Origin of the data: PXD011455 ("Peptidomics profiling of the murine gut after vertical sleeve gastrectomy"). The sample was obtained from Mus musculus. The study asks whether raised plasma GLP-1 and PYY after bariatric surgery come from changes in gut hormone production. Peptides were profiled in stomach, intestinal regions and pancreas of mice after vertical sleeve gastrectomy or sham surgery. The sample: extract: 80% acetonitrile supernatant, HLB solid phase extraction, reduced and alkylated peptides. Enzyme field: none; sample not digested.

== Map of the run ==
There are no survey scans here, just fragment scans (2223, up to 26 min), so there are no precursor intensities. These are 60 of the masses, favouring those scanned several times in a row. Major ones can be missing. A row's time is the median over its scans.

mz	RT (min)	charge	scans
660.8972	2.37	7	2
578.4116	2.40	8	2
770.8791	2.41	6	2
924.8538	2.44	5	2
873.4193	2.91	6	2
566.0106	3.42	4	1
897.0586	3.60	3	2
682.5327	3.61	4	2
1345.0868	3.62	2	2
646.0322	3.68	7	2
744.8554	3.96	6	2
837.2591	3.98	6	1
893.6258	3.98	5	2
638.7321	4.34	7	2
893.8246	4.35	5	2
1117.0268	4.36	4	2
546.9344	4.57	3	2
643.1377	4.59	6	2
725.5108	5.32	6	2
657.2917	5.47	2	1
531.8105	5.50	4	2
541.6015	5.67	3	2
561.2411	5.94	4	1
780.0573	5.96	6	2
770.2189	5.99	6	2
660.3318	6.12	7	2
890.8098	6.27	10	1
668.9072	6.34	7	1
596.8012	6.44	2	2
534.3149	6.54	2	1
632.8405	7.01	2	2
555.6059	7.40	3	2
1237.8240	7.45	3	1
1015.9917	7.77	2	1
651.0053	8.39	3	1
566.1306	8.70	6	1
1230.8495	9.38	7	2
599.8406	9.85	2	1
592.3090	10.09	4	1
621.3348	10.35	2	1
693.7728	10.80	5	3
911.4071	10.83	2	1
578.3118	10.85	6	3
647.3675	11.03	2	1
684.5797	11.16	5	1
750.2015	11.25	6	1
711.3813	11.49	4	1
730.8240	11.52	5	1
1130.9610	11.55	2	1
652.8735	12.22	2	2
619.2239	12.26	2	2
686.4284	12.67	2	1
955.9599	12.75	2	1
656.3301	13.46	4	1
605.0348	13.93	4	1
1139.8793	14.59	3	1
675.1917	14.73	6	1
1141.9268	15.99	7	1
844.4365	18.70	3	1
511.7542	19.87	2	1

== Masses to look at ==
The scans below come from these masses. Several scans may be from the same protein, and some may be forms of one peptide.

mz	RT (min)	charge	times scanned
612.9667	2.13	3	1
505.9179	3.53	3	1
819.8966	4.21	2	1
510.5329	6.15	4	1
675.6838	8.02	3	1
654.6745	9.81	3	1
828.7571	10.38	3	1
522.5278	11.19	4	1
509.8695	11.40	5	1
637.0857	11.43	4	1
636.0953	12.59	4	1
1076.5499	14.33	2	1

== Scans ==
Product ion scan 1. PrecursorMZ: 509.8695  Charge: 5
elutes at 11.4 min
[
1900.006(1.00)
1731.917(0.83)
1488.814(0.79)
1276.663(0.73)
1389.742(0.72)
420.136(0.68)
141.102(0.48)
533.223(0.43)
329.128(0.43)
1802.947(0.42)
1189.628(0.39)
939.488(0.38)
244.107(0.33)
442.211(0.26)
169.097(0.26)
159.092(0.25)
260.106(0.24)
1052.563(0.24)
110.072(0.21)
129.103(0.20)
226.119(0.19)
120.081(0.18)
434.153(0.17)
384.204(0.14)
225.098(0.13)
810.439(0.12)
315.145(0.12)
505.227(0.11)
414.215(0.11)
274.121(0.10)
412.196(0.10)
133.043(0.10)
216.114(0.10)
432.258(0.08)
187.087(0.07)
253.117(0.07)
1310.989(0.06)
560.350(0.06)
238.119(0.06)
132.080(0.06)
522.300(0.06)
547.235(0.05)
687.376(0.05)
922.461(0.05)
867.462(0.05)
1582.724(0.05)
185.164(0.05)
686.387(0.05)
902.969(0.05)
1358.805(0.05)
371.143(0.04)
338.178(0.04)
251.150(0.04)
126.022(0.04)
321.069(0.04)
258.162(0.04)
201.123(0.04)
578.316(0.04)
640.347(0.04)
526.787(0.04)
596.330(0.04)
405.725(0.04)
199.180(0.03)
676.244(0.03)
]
Ranking:
1. VC[Carbamidomethyl]C[Carbamidomethyl]LLPAGWVLSHLESYKKRE - 0.99
Protein: Cytochrome c oxidase subunit 8A, mitochondrial (Cox8a, Q64445)
Peak labels: immonium H at 110.072, immonium C(cam) at 133.043, PA-CO internal at 141.102, immonium W at 159.092, PA internal at 169.097, LS internal at 201.123, GW-CO internal at 216.114, SH internal at 225.098, PAG internal at 226.119, GW internal at 244.107, HL internal at 251.150, b2 at 260.106, C[Carbamidomethyl]L internal at 274.121, AGW internal at 315.145, C[Carbamidomethyl]C[Carbamidomethyl] internal at 321.069, y6++ at 405.725, PAGW internal at 412.196, AGWV internal at 414.215, b3 at 420.136, y3 at 432.258, C[Carbamidomethyl]C[Carbamidomethyl]L internal at 434.153, a4 at 505.227, y8++ at 526.787, b4 at 533.223, C[Carbamidomethyl]C[Carbamidomethyl]LL internal at 547.235, y4 at 560.350, y6 at 810.439, y7-NH3 at 922.461, y7 at 939.488, y8 at 1052.563, y9 at 1189.628, y10 at 1276.663, y11 at 1389.742, y12 at 1488.814, y14 at 1731.917, y15 at 1802.947, y16 at 1900.006

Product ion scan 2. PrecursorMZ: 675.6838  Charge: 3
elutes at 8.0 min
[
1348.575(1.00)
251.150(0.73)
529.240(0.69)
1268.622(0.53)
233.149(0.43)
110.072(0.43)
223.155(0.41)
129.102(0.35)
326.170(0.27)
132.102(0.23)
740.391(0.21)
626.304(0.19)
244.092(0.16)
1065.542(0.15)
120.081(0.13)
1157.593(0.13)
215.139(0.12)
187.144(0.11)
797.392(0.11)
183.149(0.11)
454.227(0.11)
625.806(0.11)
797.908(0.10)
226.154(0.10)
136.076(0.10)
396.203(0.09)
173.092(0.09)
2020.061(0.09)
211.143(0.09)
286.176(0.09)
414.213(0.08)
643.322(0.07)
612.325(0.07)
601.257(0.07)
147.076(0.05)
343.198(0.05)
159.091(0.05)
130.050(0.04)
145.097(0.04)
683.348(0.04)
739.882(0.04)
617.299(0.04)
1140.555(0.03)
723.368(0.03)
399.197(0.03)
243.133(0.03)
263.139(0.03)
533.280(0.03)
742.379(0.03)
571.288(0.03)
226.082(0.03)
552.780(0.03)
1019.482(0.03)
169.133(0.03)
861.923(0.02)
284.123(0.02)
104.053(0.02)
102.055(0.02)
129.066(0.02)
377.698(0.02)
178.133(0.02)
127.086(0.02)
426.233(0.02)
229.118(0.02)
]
Ranking:
1. HLYDPKLGTDQPLDQATI - 0.99
Protein: Calponin-1 (Cnn1, Q08091)
Peak labels: immonium H at 110.072, y1 at 132.102, immonium Y at 136.076, AT-CO internal at 145.097, AT internal at 173.092, PL-CO internal at 183.149, PL internal at 211.143, y2-H2O at 215.139, a2 at 223.155, PK internal at 226.154, LD internal at 229.118, y2 at 233.149, DQ internal at 244.092, b2 at 251.150, y3-H2O at 286.176, PLD internal at 326.170, b6++ at 377.698, b3-H2O at 396.203, b3 at 414.213, DQPL internal at 454.227, b4 at 529.240, b11-H2O++ at 625.806, y6-NH3 at 643.322, b12++ at 683.348, b13++ at 739.882, y7-NH3 at 740.391, b14++ at 797.392, y15-NH3++ at 797.908, b10 at 1140.555, b11 at 1268.622

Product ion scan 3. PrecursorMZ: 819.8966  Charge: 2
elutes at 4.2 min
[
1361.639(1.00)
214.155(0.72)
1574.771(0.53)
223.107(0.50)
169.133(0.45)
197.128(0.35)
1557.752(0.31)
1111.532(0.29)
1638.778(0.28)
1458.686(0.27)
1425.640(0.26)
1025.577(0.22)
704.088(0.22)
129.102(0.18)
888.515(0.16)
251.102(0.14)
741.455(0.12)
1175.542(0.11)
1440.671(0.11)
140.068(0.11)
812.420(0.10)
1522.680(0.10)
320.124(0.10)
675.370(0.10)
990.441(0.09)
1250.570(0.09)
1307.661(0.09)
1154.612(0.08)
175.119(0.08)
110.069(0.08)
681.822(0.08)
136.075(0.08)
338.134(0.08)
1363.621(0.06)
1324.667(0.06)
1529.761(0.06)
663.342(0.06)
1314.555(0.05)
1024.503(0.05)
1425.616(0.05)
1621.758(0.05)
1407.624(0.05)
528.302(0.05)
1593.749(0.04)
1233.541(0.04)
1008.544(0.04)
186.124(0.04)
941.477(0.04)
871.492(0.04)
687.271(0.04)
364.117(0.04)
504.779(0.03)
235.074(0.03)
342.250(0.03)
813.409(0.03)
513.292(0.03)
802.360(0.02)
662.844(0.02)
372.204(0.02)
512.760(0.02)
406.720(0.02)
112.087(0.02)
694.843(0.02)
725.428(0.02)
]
Ranking:
1. SYSM[Oxidation]EHFRWGKPV-[Amidated] - 0.99
Protein: Pro-opiomelanocortin (Pomc, P01193)
Peak labels: immonium H at 110.069, immonium R-NH3 at 112.087, immonium Y at 136.075, y2 at 214.155, a2 at 223.107, b2 at 251.102, b3-H2O at 320.124, b3 at 338.134, y3 at 342.250, SM[Oxidation]E internal at 364.117, WGK internal at 372.204, y8-NH3++ at 504.779, y8++ at 513.292, RWGK internal at 528.302, y11-CH4SO++ at 662.844, b6-CH4SO at 687.271, y11++ at 694.843, y6 at 741.455, y7-NH3 at 871.492, y7 at 888.515, b8-CH4SO at 990.441, y8-NH3 at 1008.544, y8 at 1025.577, y9 at 1154.612, b10-CH4SO at 1233.541, b11-CH4SO at 1361.639, b11-H2O at 1407.624, b11 at 1425.640, b12-CH4SO at 1458.686, b12 at 1522.680, prec at 1638.778

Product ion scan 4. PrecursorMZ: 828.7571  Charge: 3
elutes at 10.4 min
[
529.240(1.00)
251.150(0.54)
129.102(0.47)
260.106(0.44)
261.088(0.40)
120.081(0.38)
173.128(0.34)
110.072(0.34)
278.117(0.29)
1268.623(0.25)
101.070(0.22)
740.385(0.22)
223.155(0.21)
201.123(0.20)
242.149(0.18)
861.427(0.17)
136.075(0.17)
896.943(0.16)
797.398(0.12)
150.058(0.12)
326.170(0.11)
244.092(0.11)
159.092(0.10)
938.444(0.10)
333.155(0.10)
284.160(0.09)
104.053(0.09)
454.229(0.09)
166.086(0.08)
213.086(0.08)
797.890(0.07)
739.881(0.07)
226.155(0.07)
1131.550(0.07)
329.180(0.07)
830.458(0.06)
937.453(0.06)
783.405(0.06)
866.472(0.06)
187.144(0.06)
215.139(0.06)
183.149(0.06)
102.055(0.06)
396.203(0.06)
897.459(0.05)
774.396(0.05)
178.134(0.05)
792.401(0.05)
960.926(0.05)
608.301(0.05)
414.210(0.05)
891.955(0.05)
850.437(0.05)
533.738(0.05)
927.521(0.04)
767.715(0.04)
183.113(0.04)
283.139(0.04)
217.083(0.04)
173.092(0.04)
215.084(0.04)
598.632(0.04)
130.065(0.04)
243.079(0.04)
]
Relative to scan 2, the neutral mass is about 459.22 Da heavier. Recurring here: scan 2's b2, b3, b4, b11, b13++ and b14++.
Ranking:
1. HLYDPKLGTDQPLDQATISLQM - 0.90
Protein: Calponin-1 (Cnn1, Q08091)
Peak labels: immonium Q at 101.070, immonium M at 104.053, immonium H at 110.072, immonium Y at 136.075, y1 at 150.058, AT internal at 173.092, IS-CO internal at 173.128, IS-H2O internal at 183.113, TI-CO internal at 187.144, IS internal at 201.123, DP internal at 213.086, TI internal at 215.139, TD internal at 217.083, a2 at 223.155, PK internal at 226.155, LQ internal at 242.149, DQ internal at 244.092, b2 at 251.150, y2-H2O at 260.106, y2-NH3 at 261.088, y2 at 278.117, PLD internal at 326.170, SLQ internal at 329.180, b3-H2O at 396.203, b3 at 414.210, DQPL internal at 454.229, b4 at 529.240, b13++ at 739.881, b14++ at 797.398, b7-NH3 at 850.437, b15++ at 861.427, b16++ at 896.943, b11 at 1268.623

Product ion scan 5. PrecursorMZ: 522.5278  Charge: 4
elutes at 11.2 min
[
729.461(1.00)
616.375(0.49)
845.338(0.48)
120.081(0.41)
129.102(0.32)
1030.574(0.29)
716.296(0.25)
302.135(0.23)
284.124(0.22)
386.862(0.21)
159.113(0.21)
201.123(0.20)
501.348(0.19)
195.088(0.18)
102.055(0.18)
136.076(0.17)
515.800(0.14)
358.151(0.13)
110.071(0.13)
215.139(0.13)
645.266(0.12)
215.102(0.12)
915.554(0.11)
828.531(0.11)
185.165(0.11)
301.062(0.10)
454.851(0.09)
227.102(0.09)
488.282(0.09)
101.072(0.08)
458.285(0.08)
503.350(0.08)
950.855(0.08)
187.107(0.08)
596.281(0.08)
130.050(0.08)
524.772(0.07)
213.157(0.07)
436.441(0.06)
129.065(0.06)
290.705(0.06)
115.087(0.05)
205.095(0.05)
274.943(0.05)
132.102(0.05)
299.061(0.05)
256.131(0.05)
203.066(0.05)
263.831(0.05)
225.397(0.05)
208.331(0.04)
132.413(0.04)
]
Ranking:
1. GHYTEGAELVDSVLDVVRK - 0.99
Protein: Tubulin beta-4B chain (Tubb4b, P68372) (or a close relative)
Peak labels: GA-CO internal at 101.072, immonium E at 102.055, immonium H at 110.071, GA internal at 129.065, y1-H2O at 129.102, immonium Y at 136.076, SV-CO internal at 159.113, LV-CO internal at 185.165, SV internal at 187.107, b2 at 195.088, DS internal at 203.066, LV internal at 213.157, VD internal at 215.102, VDS-H2O internal at 284.124, VDS internal at 302.135, b3 at 358.151, y8++ at 458.285, y4 at 501.348, y9++ at 515.800, y5 at 616.375, b6 at 645.266, b7 at 716.296, y6 at 729.461, y7 at 828.531, b8 at 845.338, y8 at 915.554, y9 at 1030.574

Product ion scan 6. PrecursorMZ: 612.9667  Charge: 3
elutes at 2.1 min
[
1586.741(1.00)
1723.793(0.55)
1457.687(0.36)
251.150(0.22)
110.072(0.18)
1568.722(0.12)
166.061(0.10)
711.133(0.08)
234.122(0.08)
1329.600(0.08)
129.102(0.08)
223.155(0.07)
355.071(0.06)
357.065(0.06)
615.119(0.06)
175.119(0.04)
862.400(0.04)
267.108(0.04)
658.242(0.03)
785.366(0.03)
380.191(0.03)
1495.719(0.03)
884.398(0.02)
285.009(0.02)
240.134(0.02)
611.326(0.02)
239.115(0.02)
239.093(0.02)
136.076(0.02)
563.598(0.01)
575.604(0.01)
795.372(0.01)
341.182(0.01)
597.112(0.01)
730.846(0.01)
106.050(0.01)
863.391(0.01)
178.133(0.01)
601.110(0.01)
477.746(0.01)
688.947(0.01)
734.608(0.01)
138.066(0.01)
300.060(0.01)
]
Ranking:
1. LHEKSSRDLIC[Carbamidomethyl]YC[Carbamidomethyl]R - 0.99
Protein: Alpha-defensin 20 (Defa20, Q45VN2)
Peak labels: immonium H at 110.072, immonium Y at 136.076, y1 at 175.119, a2 at 223.155, HE-CO internal at 239.115, b2 at 251.150, HE internal at 267.108, b3 at 380.191, y4 at 658.242, y13++ at 862.400, y10 at 1329.600, y11 at 1457.687, y12-H2O at 1568.722, y12 at 1586.741, y13 at 1723.793

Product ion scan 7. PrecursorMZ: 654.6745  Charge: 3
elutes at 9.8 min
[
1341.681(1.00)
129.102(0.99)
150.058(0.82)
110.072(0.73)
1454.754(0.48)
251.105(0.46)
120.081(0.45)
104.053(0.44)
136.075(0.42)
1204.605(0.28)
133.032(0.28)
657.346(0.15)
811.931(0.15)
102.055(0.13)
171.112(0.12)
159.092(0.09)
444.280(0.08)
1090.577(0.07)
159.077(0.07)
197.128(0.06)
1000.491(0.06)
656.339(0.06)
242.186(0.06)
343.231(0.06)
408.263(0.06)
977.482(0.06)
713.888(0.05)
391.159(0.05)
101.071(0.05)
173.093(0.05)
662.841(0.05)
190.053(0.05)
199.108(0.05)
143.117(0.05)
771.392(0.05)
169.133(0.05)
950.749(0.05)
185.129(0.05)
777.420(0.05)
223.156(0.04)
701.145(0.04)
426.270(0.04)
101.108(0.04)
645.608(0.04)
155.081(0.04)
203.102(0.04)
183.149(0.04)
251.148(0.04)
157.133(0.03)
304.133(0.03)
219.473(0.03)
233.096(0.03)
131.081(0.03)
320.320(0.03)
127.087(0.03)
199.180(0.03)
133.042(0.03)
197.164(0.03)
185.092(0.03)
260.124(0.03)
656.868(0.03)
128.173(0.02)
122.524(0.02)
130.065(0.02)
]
Ranking:
1. KLTTPTYGDLNHLVSATM - 0.99
Protein: Tubulin beta-4B chain (Tubb4b, P68372) (or a close relative)
Peak labels: a1 at 101.108, immonium M at 104.053, immonium H at 110.072, SA-CO internal at 131.081, immonium Y at 136.075, y1 at 150.058, AT-H2O internal at 155.081, SA internal at 159.077, TP-CO internal at 171.112, AT internal at 173.093, TT-H2O internal at 185.092, TP internal at 199.108, TT internal at 203.102, HL-CO internal at 223.156, y2-H2O at 233.096, b2 at 242.186, y2 at 251.105, HL internal at 251.148, SAT internal at 260.124, y3-H2O at 304.133, b3 at 343.231, y4-H2O at 391.159, b4-H2O at 426.270, b4 at 444.280, b12-NH3++ at 662.841, b14++ at 777.420, b15-H2O++ at 811.931, b9 at 977.482, b10 at 1090.577, b11 at 1204.605, b12 at 1341.681, b13 at 1454.754

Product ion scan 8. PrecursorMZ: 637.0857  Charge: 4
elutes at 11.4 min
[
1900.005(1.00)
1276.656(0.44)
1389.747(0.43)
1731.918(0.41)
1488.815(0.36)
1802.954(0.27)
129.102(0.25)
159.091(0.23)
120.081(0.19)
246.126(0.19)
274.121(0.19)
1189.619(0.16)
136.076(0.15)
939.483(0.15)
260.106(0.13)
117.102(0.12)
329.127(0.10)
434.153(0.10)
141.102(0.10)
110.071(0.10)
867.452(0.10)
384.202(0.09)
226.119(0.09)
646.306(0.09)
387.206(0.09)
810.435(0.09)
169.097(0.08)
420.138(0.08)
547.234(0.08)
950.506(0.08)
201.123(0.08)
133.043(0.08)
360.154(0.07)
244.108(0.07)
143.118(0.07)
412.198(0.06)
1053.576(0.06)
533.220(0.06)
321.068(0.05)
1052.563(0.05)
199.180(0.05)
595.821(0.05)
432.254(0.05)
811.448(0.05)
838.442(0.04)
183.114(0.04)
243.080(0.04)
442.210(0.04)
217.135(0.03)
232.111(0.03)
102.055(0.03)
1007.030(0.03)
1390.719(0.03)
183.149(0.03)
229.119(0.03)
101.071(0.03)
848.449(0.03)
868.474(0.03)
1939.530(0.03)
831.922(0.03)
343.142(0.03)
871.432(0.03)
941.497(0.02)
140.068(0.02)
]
The same neutral mass as scan 1, in a different charge state and at about the same time. Shared peaks include scan 1's y8, y9, y10, y11, y12, y14, y15 and y16.
Ranking:
1. VC[Carbamidomethyl]C[Carbamidomethyl]LLPAGWVLSHLESYKKRE - 0.99
Protein: Cytochrome c oxidase subunit 8A, mitochondrial (Cox8a, Q64445)
Peak labels: immonium E at 102.055, immonium H at 110.071, immonium C(cam) at 133.043, immonium Y at 136.076, PA-CO internal at 141.102, immonium W at 159.091, PA internal at 169.097, LS-H2O internal at 183.114, LS internal at 201.123, PAG internal at 226.119, a2 at 232.111, GW internal at 244.108, C[Carbamidomethyl]L-CO internal at 246.126, b2 at 260.106, C[Carbamidomethyl]L internal at 274.121, C[Carbamidomethyl]C[Carbamidomethyl] internal at 321.068, C[Carbamidomethyl]LL internal at 387.206, PAGW internal at 412.198, b3 at 420.138, y3 at 432.254, C[Carbamidomethyl]C[Carbamidomethyl]L internal at 434.153, b4 at 533.220, C[Carbamidomethyl]C[Carbamidomethyl]LL internal at 547.234, b5 at 646.306, y6 at 810.435, b8 at 871.432, y7 at 939.483, y16-H2O++ at 941.497, y16++ at 950.506, y17++ at 1007.030, y8 at 1052.563, y9 at 1189.619, y10 at 1276.656, y11 at 1389.747, y12 at 1488.815, y14 at 1731.918, y15 at 1802.954, y16 at 1900.005

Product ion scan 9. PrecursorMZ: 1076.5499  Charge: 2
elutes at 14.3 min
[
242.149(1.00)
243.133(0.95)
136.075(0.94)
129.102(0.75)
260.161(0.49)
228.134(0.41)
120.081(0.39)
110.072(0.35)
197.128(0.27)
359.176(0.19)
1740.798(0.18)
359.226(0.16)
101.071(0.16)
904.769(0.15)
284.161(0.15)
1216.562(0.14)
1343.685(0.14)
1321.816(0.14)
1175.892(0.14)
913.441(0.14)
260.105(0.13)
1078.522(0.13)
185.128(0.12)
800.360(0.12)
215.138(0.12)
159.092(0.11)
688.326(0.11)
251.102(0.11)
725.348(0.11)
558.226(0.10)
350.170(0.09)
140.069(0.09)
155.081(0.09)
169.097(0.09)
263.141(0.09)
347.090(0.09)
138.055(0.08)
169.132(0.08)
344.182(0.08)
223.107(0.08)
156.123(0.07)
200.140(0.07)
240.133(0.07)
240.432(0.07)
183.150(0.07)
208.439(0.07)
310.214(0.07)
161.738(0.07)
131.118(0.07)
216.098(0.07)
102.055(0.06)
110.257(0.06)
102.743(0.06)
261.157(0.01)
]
Ranking:
1. QMVDTLEINGDITLSYVQI - 0.90
Protein: Galectin-4 (Lgals4, Q8K419)
Peak labels: a1 at 101.071, immonium E at 102.055, immonium Y at 136.075, y2-H2O at 242.149, y2-NH3 at 243.133, b2 at 260.105, y2 at 260.161, TLE internal at 344.182, SYV internal at 350.170, b3 at 359.176, y3 at 359.226, b5-NH3 at 558.226, b6 at 688.326, b7-NH3 at 800.360, b8-NH3 at 913.441, b11 at 1216.562

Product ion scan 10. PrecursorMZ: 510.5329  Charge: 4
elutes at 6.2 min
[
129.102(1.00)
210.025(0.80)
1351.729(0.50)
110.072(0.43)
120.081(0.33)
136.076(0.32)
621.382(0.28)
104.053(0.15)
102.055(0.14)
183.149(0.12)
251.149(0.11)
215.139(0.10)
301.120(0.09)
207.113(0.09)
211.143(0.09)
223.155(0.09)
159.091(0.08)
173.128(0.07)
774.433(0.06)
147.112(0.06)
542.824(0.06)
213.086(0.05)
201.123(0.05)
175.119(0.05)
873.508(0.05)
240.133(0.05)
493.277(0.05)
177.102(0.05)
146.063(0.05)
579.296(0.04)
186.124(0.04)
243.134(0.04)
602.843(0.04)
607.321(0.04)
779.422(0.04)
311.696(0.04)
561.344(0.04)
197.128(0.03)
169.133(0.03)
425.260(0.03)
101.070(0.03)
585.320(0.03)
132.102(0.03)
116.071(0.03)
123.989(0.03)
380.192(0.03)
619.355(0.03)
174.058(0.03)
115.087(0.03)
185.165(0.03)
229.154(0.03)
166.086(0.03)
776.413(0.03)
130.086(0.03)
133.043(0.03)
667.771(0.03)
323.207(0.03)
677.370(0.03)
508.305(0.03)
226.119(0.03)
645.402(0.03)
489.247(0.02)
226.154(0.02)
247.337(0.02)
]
Ranking:
1. HLEINPDHPIVETLRQK - 0.99
Protein: Heat shock protein HSP 90-beta (Hsp90ab1, P11499)
Peak labels: immonium Q at 101.070, immonium E at 102.055, immonium H at 110.072, y1-H2O at 129.102, y1-NH3 at 130.086, y1 at 147.112, a2 at 223.155, b2 at 251.149, y5++ at 323.207, b3 at 380.192, b4 at 493.277, b5 at 607.321, y5 at 645.402, y6 at 774.433, y7 at 873.508

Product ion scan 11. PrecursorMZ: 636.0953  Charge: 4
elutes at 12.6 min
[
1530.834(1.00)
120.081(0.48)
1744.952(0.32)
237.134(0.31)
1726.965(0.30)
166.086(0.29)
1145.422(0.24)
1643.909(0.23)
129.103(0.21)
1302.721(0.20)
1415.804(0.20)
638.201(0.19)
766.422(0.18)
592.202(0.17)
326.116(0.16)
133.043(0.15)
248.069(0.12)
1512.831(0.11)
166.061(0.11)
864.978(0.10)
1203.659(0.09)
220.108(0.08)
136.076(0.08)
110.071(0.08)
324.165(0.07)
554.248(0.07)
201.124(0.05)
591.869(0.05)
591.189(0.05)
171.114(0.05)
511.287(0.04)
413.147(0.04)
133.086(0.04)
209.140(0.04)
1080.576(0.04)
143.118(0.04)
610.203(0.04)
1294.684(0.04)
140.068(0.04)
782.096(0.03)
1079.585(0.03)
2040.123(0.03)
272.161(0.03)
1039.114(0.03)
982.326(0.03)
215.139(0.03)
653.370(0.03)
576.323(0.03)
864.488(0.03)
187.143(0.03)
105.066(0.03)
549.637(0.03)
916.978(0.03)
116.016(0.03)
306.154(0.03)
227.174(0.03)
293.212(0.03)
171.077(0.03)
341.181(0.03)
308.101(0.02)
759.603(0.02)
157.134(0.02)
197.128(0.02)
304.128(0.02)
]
Ranking:
1. VHSKPAREQLGVLDITIGLTSC[Carbamidomethyl]F - 0.99
Protein: Cytochrome c oxidase subunit 8A, mitochondrial (Cox8a, Q64445)
Peak labels: immonium H at 110.071, immonium F at 120.081, immonium C(cam) at 133.043, LG-CO internal at 143.118, y1 at 166.086, LG internal at 171.114, IT-CO internal at 187.143, IT-H2O internal at 197.128, a2 at 209.140, IT internal at 215.139, b2 at 237.134, SC[Carbamidomethyl] internal at 248.069, TIG internal at 272.161, b3-H2O at 306.154, b3 at 324.165, y2 at 326.116, y3 at 413.147, b11 at 1203.659, b12 at 1302.721, b13 at 1415.804, b14-H2O at 1512.831, b14 at 1530.834, b15 at 1643.909, b16-H2O at 1726.965, b16 at 1744.952

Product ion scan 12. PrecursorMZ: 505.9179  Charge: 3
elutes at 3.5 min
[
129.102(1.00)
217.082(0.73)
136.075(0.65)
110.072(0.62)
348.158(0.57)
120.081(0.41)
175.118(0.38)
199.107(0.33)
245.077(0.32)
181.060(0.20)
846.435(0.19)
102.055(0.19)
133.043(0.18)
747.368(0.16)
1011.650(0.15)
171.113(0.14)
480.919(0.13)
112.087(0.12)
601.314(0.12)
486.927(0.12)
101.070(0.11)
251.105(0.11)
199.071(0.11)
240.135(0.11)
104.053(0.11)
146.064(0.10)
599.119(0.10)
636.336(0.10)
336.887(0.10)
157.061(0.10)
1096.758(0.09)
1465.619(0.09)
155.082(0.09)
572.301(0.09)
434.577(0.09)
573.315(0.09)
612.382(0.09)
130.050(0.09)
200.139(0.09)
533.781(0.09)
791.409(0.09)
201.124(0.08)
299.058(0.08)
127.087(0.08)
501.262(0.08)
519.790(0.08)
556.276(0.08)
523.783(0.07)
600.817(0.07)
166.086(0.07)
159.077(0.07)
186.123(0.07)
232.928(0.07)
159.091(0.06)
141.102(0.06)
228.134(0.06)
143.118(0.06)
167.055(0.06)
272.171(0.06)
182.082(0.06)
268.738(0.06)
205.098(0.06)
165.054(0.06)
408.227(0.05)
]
Ranking:
1. DEAGPSIVHRKC[Carbamidomethyl]F - 0.98
Protein: Actin, aortic smooth muscle (Acta2, P62737) (or a close relative)
Peak labels: immonium E at 102.055, immonium H at 110.072, immonium R-NH3 at 112.087, immonium F at 120.081, immonium C(cam) at 133.043, y1 at 166.086, a2 at 217.082, b2 at 245.077, y8++ at 523.783, y9++ at 572.301, y10++ at 600.817, y11++ at 636.336, y5 at 747.368, y6 at 846.435

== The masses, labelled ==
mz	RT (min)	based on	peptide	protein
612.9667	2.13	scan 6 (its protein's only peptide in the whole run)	LHEKSSRDLIC[Carbamidomethyl]YC[Carbamidomethyl]R	Defa20 (rests on one peptide)
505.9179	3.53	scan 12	DEAGPSIVHRKC[Carbamidomethyl]F	Acta2 (or a close relative)
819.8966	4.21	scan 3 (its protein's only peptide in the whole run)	SYSM[Oxidation]EHFRWGKPV-[Amidated]	Pomc (rests on one peptide)
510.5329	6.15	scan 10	HLEINPDHPIVETLRQK	Hsp90ab1
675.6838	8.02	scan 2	HLYDPKLGTDQPLDQATI	Cnn1
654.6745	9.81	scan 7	KLTTPTYGDLNHLVSATM	Tubb4b (or a close relative)
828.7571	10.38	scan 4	HLYDPKLGTDQPLDQATISLQM	Cnn1
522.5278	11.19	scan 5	GHYTEGAELVDSVLDVVRK	Tubb4b (or a close relative)
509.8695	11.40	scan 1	VC[Carbamidomethyl]C[Carbamidomethyl]LLPAGWVLSHLESYKKRE	Cox8a
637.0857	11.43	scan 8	VC[Carbamidomethyl]C[Carbamidomethyl]LLPAGWVLSHLESYKKRE	Cox8a
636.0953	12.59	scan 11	VHSKPAREQLGVLDITIGLTSC[Carbamidomethyl]F	Cox8a
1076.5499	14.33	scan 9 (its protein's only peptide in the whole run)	QMVDTLEINGDITLSYVQI	Lgals4 (rests on one peptide)

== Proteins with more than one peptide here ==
- Scans 1, 8 and 11: 2 peptides of Cytochrome c oxidase subunit 8A, mitochondrial (Cox8a, Q64445). These scans cover residues 26-69 of its 69 residues.
- Scans 2 and 4: 2 peptides of Calponin-1 (Cnn1, Q08091). These scans cover residues 187-208 of its 297 residues.
- Scans 5 and 7: 2 peptides of Tubulin beta-4B chain (Tubb4b, P68372). These scans cover residues 104-122 and 216-233 of its 445 residues. Each could also come from a close relative.